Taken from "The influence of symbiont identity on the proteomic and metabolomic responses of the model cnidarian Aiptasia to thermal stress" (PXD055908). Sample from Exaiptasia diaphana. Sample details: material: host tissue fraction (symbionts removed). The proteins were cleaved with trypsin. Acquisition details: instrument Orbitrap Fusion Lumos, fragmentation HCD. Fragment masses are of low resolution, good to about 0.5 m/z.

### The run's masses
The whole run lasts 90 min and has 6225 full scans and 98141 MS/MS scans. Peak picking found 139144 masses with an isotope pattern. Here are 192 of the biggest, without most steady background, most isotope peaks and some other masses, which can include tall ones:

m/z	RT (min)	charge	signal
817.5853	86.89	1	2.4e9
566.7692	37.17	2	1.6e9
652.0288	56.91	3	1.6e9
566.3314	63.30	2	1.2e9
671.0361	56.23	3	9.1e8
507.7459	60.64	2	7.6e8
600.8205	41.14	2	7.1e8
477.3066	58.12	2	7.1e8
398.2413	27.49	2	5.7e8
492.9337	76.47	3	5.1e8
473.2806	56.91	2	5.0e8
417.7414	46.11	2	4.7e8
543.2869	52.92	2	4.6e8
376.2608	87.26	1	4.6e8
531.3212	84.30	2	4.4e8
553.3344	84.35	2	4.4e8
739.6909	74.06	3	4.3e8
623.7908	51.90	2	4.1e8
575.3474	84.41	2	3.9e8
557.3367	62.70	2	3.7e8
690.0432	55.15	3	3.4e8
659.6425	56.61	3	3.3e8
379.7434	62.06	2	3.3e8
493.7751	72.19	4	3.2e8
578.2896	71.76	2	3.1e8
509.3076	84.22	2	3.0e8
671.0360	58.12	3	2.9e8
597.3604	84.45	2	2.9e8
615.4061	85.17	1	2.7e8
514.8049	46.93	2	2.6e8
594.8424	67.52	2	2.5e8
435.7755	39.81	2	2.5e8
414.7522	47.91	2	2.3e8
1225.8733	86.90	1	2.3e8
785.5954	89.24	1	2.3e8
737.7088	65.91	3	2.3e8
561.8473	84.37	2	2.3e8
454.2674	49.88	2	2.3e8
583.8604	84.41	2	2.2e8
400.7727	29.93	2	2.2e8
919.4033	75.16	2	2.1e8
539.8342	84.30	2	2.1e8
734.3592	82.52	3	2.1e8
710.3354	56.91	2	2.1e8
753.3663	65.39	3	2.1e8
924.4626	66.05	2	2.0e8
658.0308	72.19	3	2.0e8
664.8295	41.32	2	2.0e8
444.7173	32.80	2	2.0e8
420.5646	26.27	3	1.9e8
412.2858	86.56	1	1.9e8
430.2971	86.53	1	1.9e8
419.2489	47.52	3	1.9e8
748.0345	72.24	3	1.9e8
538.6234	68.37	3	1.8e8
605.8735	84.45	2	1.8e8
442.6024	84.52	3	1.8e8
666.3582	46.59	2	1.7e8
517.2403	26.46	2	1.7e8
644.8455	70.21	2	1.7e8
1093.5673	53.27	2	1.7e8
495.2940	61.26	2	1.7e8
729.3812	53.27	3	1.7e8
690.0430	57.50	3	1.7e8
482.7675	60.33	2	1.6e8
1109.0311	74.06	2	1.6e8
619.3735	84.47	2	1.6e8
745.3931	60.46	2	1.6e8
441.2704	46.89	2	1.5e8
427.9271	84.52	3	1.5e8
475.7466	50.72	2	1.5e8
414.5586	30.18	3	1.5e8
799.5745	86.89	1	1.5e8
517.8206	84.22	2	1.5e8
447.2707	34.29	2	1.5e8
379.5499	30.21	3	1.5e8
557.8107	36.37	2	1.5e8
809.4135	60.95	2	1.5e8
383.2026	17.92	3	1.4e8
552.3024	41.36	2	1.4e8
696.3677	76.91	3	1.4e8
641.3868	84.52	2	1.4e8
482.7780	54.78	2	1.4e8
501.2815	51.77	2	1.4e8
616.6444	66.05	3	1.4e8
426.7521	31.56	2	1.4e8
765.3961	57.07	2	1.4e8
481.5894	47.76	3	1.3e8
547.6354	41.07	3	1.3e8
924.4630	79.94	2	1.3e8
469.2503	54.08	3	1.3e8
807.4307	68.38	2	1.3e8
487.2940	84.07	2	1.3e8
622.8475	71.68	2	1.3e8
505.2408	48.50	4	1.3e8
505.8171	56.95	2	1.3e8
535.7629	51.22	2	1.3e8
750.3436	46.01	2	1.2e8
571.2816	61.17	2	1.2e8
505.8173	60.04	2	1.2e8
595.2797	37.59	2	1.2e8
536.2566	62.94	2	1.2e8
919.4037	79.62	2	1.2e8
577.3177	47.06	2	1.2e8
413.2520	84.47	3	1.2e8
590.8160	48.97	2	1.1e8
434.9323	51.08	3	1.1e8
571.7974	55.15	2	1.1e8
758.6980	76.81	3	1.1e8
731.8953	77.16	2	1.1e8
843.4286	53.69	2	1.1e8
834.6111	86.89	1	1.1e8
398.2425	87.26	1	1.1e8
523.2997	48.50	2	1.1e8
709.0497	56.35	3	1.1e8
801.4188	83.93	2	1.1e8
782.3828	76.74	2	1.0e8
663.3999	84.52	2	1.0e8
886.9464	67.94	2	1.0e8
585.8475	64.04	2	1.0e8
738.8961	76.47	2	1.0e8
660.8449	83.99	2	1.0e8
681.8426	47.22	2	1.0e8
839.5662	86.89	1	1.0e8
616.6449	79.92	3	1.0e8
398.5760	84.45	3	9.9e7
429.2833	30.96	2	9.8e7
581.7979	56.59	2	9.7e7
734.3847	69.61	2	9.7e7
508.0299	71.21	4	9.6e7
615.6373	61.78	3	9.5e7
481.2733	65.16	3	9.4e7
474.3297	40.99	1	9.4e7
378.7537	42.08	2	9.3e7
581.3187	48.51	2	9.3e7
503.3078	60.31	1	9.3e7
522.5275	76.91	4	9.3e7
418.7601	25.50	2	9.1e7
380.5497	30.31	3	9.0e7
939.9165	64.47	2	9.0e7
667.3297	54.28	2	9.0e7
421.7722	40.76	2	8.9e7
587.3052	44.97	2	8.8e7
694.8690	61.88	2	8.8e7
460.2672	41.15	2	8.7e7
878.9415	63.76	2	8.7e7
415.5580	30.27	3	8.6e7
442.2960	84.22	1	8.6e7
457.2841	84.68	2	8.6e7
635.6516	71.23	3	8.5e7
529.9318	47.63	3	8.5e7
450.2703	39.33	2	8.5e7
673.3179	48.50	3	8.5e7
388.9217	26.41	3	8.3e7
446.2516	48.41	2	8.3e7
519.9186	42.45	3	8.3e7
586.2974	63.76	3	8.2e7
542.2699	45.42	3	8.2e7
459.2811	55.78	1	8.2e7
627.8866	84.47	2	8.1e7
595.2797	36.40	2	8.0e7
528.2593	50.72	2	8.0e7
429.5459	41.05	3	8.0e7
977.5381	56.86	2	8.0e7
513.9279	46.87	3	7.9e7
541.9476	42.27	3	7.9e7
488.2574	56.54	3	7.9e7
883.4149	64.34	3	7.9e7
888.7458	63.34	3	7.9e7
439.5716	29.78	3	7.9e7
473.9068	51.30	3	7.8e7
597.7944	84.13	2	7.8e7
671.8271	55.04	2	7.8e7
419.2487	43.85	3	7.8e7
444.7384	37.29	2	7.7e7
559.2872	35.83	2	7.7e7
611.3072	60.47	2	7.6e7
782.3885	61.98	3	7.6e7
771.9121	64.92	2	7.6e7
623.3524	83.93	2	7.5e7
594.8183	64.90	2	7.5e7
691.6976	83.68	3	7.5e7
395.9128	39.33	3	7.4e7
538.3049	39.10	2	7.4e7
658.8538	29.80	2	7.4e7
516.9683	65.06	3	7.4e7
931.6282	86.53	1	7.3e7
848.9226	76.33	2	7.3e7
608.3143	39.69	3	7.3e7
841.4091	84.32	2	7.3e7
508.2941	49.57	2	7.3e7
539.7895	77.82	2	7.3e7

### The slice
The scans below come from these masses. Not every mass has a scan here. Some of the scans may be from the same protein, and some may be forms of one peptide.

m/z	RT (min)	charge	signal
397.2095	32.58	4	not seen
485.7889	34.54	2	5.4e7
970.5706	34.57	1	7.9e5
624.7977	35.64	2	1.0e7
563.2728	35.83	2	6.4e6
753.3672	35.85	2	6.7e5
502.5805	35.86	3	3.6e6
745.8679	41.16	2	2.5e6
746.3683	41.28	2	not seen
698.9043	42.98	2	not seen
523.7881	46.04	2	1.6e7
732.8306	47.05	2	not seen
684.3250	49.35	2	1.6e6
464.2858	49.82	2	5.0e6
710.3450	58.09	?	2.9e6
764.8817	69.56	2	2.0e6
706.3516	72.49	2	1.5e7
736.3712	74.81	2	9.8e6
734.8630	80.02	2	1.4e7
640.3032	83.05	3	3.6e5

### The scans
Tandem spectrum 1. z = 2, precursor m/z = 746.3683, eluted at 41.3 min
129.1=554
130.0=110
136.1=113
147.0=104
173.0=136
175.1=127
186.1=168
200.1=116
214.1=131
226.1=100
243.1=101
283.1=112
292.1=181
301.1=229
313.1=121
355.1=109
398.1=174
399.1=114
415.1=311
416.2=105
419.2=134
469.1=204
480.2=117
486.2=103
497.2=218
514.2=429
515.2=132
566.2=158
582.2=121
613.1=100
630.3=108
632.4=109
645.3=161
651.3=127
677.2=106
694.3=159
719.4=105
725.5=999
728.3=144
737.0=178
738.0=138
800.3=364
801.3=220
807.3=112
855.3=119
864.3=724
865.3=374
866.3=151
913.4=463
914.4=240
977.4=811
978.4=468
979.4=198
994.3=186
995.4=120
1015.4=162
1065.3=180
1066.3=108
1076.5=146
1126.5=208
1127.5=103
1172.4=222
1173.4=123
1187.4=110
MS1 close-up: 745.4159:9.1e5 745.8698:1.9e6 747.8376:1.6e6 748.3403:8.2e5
Fragment ions:
y1-H2O	129.1
y1	147.0
b2	173.0
y2-H2O	243.1
b3-H2O	283.1
b3	301.1
b4-NH3	398.1
b4	415.1
b4+i	416.2
y4	419.2
a5	486.2
b5-NH3	497.2
b5	514.2
b5+i	515.2
y5	566.2
y6-NH3	677.2
y6	694.3
p-H2O²⁺	737.0
y7	807.3
y8	864.3
y8+i	865.3
y9	977.4
y9+i	978.4
y10	1076.5
Proposed peptides:
#1 DGQNVIGLQM(+15.99)GTNK via the M+1 peak (0.99)
Protein: Transgelin (A0A913WXJ1)

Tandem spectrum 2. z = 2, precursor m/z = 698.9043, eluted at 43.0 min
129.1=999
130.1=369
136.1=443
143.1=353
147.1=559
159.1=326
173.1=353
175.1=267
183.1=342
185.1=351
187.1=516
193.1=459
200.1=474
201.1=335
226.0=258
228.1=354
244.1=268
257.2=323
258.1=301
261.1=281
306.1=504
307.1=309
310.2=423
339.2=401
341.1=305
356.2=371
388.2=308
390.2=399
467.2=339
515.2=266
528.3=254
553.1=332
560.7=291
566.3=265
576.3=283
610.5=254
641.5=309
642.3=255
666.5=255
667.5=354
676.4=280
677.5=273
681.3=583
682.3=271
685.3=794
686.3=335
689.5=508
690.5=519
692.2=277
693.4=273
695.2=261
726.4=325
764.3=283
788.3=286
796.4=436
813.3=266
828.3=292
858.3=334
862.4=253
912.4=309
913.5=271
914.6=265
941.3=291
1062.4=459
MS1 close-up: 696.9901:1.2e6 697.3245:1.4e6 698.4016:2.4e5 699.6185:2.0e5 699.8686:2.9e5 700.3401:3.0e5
Fragment ions:
y1-H2O	129.1
y1	147.1
a2 or y2-H2O	200.1
b2	228.1
b3-NH3	339.2
b3	356.2
y4	388.2
b4-NH3	467.2
b5-NH3	566.3
y7	685.3
y7+i	686.3
p-H2O²⁺	689.5
y8	813.3
y9	912.4
Proposed peptides:
#1 QVQQVQPSIGIAK via the M+1 peak (0.99)
Protein: YTH domain-containing protein (A0A913WP87)

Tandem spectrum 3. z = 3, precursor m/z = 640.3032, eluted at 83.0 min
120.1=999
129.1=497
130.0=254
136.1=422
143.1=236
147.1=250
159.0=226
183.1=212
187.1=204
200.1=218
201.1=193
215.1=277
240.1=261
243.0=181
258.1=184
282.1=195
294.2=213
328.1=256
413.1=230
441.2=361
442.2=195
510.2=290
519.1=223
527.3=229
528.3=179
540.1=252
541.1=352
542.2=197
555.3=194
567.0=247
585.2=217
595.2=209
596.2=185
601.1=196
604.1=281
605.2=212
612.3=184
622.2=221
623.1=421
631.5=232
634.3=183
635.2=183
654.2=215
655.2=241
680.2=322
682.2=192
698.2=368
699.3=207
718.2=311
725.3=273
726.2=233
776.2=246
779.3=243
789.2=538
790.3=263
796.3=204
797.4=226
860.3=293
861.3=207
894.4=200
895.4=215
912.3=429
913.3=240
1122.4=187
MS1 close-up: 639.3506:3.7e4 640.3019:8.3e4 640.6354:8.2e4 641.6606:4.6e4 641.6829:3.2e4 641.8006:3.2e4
Fragment ions:
F immonium	120.1
y1-H2O	129.1
Y immonium	136.1
y1	147.1
b2-H2O	240.1
b2	258.1
y2	294.2
y3	441.2
b5	585.2
b11²⁺	601.1
y4	604.1
p-H2O³⁺	634.3
b6-H2O	680.2
b6	698.2
b6+i	699.3
y5	718.2
y12²⁺	725.3
b7-H2O	779.3
y6	789.2
y6+i	790.3
b7	797.4
y7	860.3
y7+i	861.3
b8-H2O	894.4
y15²⁺	895.4
b8	912.3
b8+i	913.3
y9	1122.4
Proposed peptides:
#1 EKPDDIVDFAANYFM(+15.99)K (0.99)
Protein: cAMP-dependent protein kinase type II regulatory subunit (A0A913XJC4)

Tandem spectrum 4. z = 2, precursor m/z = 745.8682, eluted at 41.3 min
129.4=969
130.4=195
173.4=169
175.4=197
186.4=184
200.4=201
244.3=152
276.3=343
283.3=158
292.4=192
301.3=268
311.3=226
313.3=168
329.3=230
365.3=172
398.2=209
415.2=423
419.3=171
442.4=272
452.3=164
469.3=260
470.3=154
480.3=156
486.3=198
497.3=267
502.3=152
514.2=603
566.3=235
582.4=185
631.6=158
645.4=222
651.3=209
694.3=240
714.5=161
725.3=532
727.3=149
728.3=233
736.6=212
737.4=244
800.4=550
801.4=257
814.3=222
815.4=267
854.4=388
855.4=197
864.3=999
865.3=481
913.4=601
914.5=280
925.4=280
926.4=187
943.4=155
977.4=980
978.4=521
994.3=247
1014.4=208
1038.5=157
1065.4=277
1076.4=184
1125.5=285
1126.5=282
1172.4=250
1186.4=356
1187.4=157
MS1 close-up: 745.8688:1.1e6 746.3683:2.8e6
Fragment ions:
b3	301.3
b4-NH3	398.2
b4	415.2
y4	419.3
a5	486.3
b5-NH3	497.3
b5	514.2
y5	566.3
y6	694.3
y8	864.3
y8+i	865.3
b9	925.4
b9+i	926.4
y9	977.4
y9+i	978.4
y10	1076.4
Proposed peptides:
#1 DGQNVIGLQM(+15.99)GTNK (0.99)
Protein: Transgelin (A0A913WXJ1)

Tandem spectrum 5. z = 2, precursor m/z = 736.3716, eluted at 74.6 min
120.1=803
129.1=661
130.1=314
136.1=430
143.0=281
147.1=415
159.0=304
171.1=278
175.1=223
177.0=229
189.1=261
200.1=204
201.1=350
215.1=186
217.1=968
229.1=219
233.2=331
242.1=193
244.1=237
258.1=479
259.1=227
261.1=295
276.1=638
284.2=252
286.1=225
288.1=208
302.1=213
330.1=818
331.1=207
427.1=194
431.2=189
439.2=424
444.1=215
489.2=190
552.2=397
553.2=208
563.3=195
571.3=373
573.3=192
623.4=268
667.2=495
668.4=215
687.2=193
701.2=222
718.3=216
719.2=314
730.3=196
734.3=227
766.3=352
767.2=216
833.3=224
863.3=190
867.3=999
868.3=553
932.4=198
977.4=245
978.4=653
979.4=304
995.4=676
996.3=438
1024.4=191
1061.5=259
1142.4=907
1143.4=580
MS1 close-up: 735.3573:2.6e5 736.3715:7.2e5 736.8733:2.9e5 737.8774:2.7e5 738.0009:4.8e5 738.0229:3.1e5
Fragment ions:
F immonium	120.1
y1-H2O	129.1
Y immonium	136.1
y1	147.1
a2	189.1
b2	217.1
y2	276.1
a3	302.1
b3	330.1
y3	439.2
y4	552.2
y5	667.2
y5+i	668.4
y6	766.3
y6+i	767.2
y7	867.3
y7+i	868.3
y8	995.4
y8+i	996.3
y9	1142.4
y9+i	1143.4
Proposed peptides:
#1 TDIFQTVDLYEK (0.99)
Protein: Transgelin (A0A913WXJ1)

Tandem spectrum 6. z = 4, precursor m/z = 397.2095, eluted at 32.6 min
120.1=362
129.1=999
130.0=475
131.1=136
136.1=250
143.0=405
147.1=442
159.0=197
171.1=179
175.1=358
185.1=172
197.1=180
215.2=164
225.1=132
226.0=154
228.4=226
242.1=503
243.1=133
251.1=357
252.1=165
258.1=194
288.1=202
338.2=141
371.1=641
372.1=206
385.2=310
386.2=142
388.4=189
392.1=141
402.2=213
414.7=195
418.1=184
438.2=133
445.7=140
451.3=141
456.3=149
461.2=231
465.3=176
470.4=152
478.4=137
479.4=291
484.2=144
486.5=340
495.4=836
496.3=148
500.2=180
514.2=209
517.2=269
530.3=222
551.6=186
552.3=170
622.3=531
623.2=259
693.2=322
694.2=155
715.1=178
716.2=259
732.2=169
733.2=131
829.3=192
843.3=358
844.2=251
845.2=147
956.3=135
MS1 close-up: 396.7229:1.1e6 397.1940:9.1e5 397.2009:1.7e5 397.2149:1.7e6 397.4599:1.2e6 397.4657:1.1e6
Fragment ions:
y1-H2O	129.1
y1	147.1
b2-NH3	225.1
b2	242.1
y2-H2O	258.1
b3	371.1
b3+i	372.1
b4	484.2
y4-NH3 or b8²⁺	500.2
y4	517.2
y9²⁺	551.6
Proposed peptides:
#1 LQEIEEQQAIQEK (0.40)
#2 EKLEELTKDDHTK (0.20)
Different peptides fit this precursor.

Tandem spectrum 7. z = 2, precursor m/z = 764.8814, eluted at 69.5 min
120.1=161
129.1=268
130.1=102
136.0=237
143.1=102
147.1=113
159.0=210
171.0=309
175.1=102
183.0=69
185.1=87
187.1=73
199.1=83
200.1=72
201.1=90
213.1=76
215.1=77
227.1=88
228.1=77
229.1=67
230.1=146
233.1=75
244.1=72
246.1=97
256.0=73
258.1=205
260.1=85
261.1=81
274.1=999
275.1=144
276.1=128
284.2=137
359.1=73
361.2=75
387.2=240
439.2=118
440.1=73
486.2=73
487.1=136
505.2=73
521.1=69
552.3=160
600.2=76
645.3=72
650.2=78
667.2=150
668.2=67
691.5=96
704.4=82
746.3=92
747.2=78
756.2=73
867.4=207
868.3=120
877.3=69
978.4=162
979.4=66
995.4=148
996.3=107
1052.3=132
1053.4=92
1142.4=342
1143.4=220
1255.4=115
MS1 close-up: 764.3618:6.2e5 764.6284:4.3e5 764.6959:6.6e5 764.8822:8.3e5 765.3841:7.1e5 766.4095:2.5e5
Against scan 5, this peptide measures about 57.02 Da heavier. Recurring here: scan 5's y1, y2, y3, y4, y5, y7, y8 and y9. Shifted by that mass: that scan's b2 to 274.1, b3 to 387.2.
Fragment ions:
F immonium	120.1
y1-H2O	129.1
Y immonium	136.0
y1	147.1
b1	159.0
a2	246.1
b2-H2O	256.0
y2-H2O	258.1
b2	274.1
y2	276.1
a3	359.1
b3	387.2
y3	439.2
y4	552.3
b5-NH3	645.3
y5-NH3	650.2
y5	667.2
y5+i	668.2
b6-NH3	746.3
y7	867.4
y7+i	868.3
y8-NH3	978.4
y8-NH3+i	979.4
y8	995.4
y8+i	996.3
y9	1142.4
y9+i	1143.4
Proposed peptides:
#1 (+57.02)-TDIFQTVDLYEK (0.80)
#2 TD(+57.02)IFQTVDLYEK (0.05)
Localization is not certain.
Protein: Transgelin (A0A913WXJ1)

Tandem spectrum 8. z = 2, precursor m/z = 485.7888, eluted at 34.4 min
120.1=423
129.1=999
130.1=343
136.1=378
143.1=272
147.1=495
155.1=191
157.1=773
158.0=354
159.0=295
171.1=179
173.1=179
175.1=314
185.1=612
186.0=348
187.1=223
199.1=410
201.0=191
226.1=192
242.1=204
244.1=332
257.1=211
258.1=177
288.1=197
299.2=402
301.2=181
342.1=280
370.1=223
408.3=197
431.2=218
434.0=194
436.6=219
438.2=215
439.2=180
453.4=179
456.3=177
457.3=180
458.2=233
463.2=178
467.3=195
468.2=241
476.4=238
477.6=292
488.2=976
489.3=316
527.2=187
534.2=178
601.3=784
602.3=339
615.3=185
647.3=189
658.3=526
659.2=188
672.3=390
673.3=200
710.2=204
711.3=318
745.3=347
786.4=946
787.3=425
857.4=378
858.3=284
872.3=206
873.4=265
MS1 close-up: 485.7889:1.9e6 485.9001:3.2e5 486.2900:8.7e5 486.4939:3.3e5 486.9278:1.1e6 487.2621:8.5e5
Fragment ions:
y1-H2O	129.1
y1	147.1
a2	157.1
b2	185.1
y2-H2O	242.1
b3	299.2
y6²⁺	301.2
a4	342.1
b4	370.1
y4	431.2
y5	488.2
y5+i	489.3
y6	601.3
y6+i	602.3
y7	672.3
y7+i	673.3
b8	711.3
y8	786.4
y8+i	787.3
y9	857.4
Proposed peptides:
#1 LANALGGNIK (0.99)
Protein: Transgelin (A0A913WXJ1)

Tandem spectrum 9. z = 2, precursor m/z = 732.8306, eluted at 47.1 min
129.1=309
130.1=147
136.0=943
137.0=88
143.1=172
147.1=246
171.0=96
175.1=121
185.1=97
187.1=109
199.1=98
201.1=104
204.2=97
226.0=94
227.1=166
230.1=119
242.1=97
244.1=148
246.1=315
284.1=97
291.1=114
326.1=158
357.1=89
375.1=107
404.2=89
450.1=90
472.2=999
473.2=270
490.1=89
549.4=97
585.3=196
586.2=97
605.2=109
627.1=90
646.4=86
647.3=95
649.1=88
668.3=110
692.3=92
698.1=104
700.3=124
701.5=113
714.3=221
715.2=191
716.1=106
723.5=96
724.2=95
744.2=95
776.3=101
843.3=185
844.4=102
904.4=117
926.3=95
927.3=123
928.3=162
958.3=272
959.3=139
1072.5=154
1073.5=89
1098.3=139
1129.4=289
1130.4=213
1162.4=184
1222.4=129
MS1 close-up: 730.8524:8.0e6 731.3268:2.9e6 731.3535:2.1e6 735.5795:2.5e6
Fragment ions:
y1-H2O	129.1
Y immonium	136.0
y1	147.1
y2	246.1
y3-H2O	357.1
b4-H2O or y3	375.1
y4	472.2
y4+i	473.2
b5-NH3	490.1
y5	585.3
y5+i	586.2
y6	714.3
y7	843.3
y7+i	844.4
y8	958.3
y8+i	959.3
y9	1072.5
y9+i	1073.5
y10	1129.4
y10+i	1130.4
Proposed peptides:
#1 GDYGNDEELPEVK (0.99)
Protein: Uncharacterized protein (A0A913XFM2)

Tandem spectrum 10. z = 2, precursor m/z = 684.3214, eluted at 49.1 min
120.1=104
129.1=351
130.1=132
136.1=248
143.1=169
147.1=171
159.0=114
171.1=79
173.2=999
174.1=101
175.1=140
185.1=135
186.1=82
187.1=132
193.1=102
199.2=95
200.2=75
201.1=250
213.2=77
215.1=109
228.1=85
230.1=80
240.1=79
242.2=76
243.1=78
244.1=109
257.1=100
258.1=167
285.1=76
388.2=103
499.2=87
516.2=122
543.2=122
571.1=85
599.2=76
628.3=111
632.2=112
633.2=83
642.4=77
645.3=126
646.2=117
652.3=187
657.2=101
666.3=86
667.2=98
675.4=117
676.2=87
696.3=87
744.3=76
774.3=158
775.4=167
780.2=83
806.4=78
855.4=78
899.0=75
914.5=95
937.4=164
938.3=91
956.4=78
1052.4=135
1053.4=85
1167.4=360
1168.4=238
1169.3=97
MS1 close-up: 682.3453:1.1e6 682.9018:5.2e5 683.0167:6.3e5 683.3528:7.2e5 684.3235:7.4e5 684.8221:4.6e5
Fragment ions:
y1-H2O	129.1
Y immonium	136.1
y1	147.1
a2	173.2
b2	201.1
y2-H2O	257.1
y2-NH3	258.1
y3	388.2
y4-NH3	499.2
y4	516.2
y5-NH3	628.3
y5	645.3
p-H2O²⁺	675.4
y6	774.3
y7	937.4
y7+i	938.3
y8	1052.4
y8+i	1053.4
y9	1167.4
y9+i	1168.4
Proposed peptides:
#1 SIDDYEEQLQK (0.99)
Protein: cAMP-dependent protein kinase type II regulatory subunit (A0A913XJC4)

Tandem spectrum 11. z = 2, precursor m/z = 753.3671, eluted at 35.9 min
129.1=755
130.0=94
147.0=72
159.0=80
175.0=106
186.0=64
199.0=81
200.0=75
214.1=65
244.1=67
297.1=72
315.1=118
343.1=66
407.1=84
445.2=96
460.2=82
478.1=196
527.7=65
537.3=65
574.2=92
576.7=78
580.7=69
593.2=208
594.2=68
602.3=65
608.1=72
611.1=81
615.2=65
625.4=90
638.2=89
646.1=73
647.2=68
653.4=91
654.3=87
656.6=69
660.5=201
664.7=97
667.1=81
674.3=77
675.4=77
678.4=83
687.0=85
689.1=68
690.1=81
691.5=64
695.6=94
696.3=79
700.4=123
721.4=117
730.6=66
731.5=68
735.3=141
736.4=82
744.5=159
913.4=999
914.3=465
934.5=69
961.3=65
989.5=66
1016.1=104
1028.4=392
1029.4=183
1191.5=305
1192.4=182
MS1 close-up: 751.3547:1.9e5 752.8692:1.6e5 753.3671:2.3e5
Fragment ions:
a2	159.0
y1	175.0
b3-H2O	297.1
b3	315.1
y4	445.2
b4-H2O	460.2
b4	478.1
y5	574.2
b5	593.2
b5+i	594.2
y11²⁺	660.5
b6	690.1
p-H2O²⁺	744.5
y8	913.4
y8+i	914.3
y9	1028.4
y9+i	1029.4
y10	1191.5
y10+i	1192.4
Proposed peptides:
#1 DAKYDPELEAQAR (0.99)
Protein: a variant or close relative of Transgelin (A0A913WXJ1)

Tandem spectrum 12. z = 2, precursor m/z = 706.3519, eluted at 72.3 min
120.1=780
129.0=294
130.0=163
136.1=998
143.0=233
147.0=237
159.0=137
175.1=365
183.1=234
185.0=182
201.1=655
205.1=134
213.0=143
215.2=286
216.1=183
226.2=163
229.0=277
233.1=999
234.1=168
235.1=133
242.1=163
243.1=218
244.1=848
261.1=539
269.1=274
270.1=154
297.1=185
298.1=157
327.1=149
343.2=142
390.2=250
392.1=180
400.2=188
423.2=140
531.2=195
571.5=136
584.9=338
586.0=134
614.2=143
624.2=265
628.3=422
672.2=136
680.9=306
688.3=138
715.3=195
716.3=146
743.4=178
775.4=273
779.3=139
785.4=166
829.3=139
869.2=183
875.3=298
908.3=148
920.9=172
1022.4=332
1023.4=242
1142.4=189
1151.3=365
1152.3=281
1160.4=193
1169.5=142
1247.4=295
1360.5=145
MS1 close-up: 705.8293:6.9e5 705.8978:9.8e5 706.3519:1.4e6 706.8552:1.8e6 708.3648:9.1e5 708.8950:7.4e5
Fragment ions:
y1-H2O	129.0
y1	147.0
y2-H2O	226.2
a2	233.1
b2-H2O	243.1
y2	244.1
b2	261.1
y3	343.2
b3	390.2
y4	400.2
y7	715.3
y8	875.3
y9	1022.4
y9+i	1023.4
y10	1151.3
y10+i	1152.3
Proposed peptides:
#1 FLEFC(+57.02)DSIGVPK (0.99)
Protein: Transgelin (A0A913WXJ1)

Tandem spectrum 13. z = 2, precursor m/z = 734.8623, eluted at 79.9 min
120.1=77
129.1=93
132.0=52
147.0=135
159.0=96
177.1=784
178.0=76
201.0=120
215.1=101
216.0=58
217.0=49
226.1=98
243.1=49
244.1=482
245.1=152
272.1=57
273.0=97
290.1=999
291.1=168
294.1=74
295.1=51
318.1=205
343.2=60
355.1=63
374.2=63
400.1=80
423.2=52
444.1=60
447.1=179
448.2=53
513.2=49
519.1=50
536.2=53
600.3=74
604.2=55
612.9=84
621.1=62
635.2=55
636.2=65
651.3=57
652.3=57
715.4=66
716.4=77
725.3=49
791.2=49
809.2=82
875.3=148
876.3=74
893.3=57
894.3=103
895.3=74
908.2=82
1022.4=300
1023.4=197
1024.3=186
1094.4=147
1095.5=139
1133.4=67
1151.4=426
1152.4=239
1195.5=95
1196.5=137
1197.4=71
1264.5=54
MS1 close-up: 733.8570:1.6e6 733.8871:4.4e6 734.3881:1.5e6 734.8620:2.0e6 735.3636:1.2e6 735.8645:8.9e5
Compared with scan 12, this peptide measures about 57.02 Da heavier. The peaks in common include that scan's y1, y2, y3, y4, y7, y8, y9 and y10. Moved by the same mass: scan 12's b2 to 318.1, b3 to 447.1.
Fragment ions:
F immonium	120.1
y1-H2O	129.1
y1	147.0
a1	177.1
y2-H2O	226.1
y2	244.1
a2	290.1
b2	318.1
y3	343.2
y4	400.1
b3	447.1
b3+i	448.2
y5	513.2
y6	600.3
y7	715.4
y8	875.3
y8+i	876.3
y9	1022.4
y9+i	1023.4
y10-H2O	1133.4
y10	1151.4
y10+i	1152.4
y11	1264.5
Proposed peptides:
#1 (+57.02)-FLEFC(+57.02)DSIGVPK (0.80)
Protein: Transgelin (A0A913WXJ1), if the peptide is right

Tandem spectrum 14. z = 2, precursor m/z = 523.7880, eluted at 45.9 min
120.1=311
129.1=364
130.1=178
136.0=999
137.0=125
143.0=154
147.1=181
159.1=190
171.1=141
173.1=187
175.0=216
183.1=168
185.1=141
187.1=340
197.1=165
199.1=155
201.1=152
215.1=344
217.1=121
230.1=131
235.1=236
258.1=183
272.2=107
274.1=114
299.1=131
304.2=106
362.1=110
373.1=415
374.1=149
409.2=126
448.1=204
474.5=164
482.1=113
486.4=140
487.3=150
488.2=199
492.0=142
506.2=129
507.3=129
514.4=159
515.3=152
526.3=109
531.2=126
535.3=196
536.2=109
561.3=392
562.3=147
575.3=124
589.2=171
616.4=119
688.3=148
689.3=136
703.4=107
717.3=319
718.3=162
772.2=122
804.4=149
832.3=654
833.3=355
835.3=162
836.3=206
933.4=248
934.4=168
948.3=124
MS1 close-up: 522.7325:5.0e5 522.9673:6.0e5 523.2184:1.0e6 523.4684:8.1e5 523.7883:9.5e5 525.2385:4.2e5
Fragment ions:
y1	175.0
a2	187.1
b2-H2O	197.1
b2	215.1
y3	448.1
y4	561.3
y4+i	562.3
y6	717.3
y6+i	718.3
y7	832.3
y7+i	833.3
y8	933.4
y8+i	934.4
Proposed peptides:
#1 LTDGVILC(+57.02)R (0.98)
Protein: Transgelin (A0A913WXJ1)

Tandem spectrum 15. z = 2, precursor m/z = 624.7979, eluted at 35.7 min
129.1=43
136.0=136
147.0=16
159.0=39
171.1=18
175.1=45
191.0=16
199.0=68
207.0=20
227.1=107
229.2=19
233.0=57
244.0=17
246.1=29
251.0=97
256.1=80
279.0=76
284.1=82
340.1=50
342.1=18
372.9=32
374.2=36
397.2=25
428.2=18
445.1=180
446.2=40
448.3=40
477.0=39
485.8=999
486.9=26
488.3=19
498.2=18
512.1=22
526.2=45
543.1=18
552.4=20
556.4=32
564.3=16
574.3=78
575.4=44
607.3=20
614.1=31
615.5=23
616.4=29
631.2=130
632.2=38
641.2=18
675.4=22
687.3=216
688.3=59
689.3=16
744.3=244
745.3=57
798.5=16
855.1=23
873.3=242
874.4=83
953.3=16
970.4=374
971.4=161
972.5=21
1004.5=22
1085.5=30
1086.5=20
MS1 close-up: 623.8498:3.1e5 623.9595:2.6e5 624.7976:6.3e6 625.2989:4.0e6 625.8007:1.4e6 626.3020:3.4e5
Fragment ions:
y1	175.1
y2	246.1
a2	251.0
b2	279.0
y3	374.2
y4	445.1
y4+i	446.2
y8²⁺	485.8
y5-NH3	614.1
y5	631.2
y5+i	632.2
y6	744.3
y6+i	745.3
y7	873.3
y7+i	874.4
y8	970.4
y8+i	971.4
y9	1085.5
y9+i	1086.5
Proposed peptides:
#1 YDPELE(+57.02)AQAR (0.40)
#2 YDPE(+57.02)LEAQAR (0.30)
Localization is not certain.
Protein: a variant or close relative of Transgelin (A0A913WXJ1), if the peptide is right

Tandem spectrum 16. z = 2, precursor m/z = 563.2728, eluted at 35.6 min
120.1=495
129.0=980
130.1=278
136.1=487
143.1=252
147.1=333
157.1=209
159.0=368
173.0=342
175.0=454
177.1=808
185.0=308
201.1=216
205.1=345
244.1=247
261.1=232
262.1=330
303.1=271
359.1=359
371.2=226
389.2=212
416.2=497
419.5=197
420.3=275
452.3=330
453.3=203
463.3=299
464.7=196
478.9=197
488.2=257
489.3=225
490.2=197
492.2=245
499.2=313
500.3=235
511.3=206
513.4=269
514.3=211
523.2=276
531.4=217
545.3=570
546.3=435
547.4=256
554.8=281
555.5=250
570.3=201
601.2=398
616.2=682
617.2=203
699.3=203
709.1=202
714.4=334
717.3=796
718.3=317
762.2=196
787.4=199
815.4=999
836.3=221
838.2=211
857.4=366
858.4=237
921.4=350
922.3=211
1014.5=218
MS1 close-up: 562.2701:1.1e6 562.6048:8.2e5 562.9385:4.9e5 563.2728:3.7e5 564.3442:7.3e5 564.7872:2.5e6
Fragment ions:
F immonium	120.1
y1-H2O	157.1
y1	175.0
a2	177.1
b2	205.1
b3-H2O	244.1
b3	262.1
y2	303.1
y6²⁺	359.1
y3	416.2
b5-H2O	492.2
y4	545.3
y5	616.2
y5+i	617.2
y6-H2O	699.3
y6	717.3
y6+i	718.3
y8	921.4
y8+i	922.3
Proposed peptides:
#1 GFGM(+15.99)TAELQR (0.99)
Protein: Transgelin (A0A913WXJ1)

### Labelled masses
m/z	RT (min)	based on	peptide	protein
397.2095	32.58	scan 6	LQEIEEQQAIQEK (only a guess)	-
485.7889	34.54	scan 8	LANALGGNIK	Transgelin (A0A913WXJ1)
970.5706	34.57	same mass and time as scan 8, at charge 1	LANALGGNIK	Transgelin (A0A913WXJ1)
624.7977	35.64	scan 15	YDPELE(+57.02)AQAR (only a guess)	a variant or close relative of Transgelin (A0A913WXJ1), if the peptide is right
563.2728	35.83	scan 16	GFGM(+15.99)TAELQR	Transgelin (A0A913WXJ1)
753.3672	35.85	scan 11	DAKYDPELEAQAR	a variant or close relative of Transgelin (A0A913WXJ1)
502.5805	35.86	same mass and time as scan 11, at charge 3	DAKYDPELEAQAR	a variant or close relative of Transgelin (A0A913WXJ1)
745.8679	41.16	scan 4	DGQNVIGLQM(+15.99)GTNK	Transgelin (A0A913WXJ1)
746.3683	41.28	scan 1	DGQNVIGLQM(+15.99)GTNK via the M+1 peak	Transgelin (A0A913WXJ1)
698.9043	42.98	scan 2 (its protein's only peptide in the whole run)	QVQQVQPSIGIAK via the M+1 peak	YTH domain-containing protein (A0A913WP87) (rests on one peptide)
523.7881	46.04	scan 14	LTDGVILC(+57.02)R	Transgelin (A0A913WXJ1)
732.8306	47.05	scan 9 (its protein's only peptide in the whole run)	GDYGNDEELPEVK	Uncharacterized protein (A0A913XFM2) (rests on one peptide)
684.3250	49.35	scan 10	SIDDYEEQLQK	cAMP-dependent protein kinase type II regulatory subunit (A0A913XJC4)
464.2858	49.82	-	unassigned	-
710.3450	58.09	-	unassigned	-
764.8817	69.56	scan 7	(+57.02)-TDIFQTVDLYEK (site uncertain)	Transgelin (A0A913WXJ1)
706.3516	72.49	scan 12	FLEFC(+57.02)DSIGVPK	Transgelin (A0A913WXJ1)
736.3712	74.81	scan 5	TDIFQTVDLYEK	Transgelin (A0A913WXJ1)
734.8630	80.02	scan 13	(+57.02)-FLEFC(+57.02)DSIGVPK (uncertain)	Transgelin (A0A913WXJ1), if the peptide is right
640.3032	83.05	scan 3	EKPDDIVDFAANYFM(+15.99)K	cAMP-dependent protein kinase type II regulatory subunit (A0A913XJC4)

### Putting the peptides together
- Scans 1, 4, 5, 7, 8, 11, 12, 14 and 16: 7 peptides of Transgelin (A0A913WXJ1) or of its close relatives. Scans 13 and 15 may belong here too.
- Scans 3 and 10: 2 peptides of cAMP-dependent protein kinase type II regulatory subunit (A0A913XJC4). These scans cover residues 23-38 and 368-378 of its 387 residues.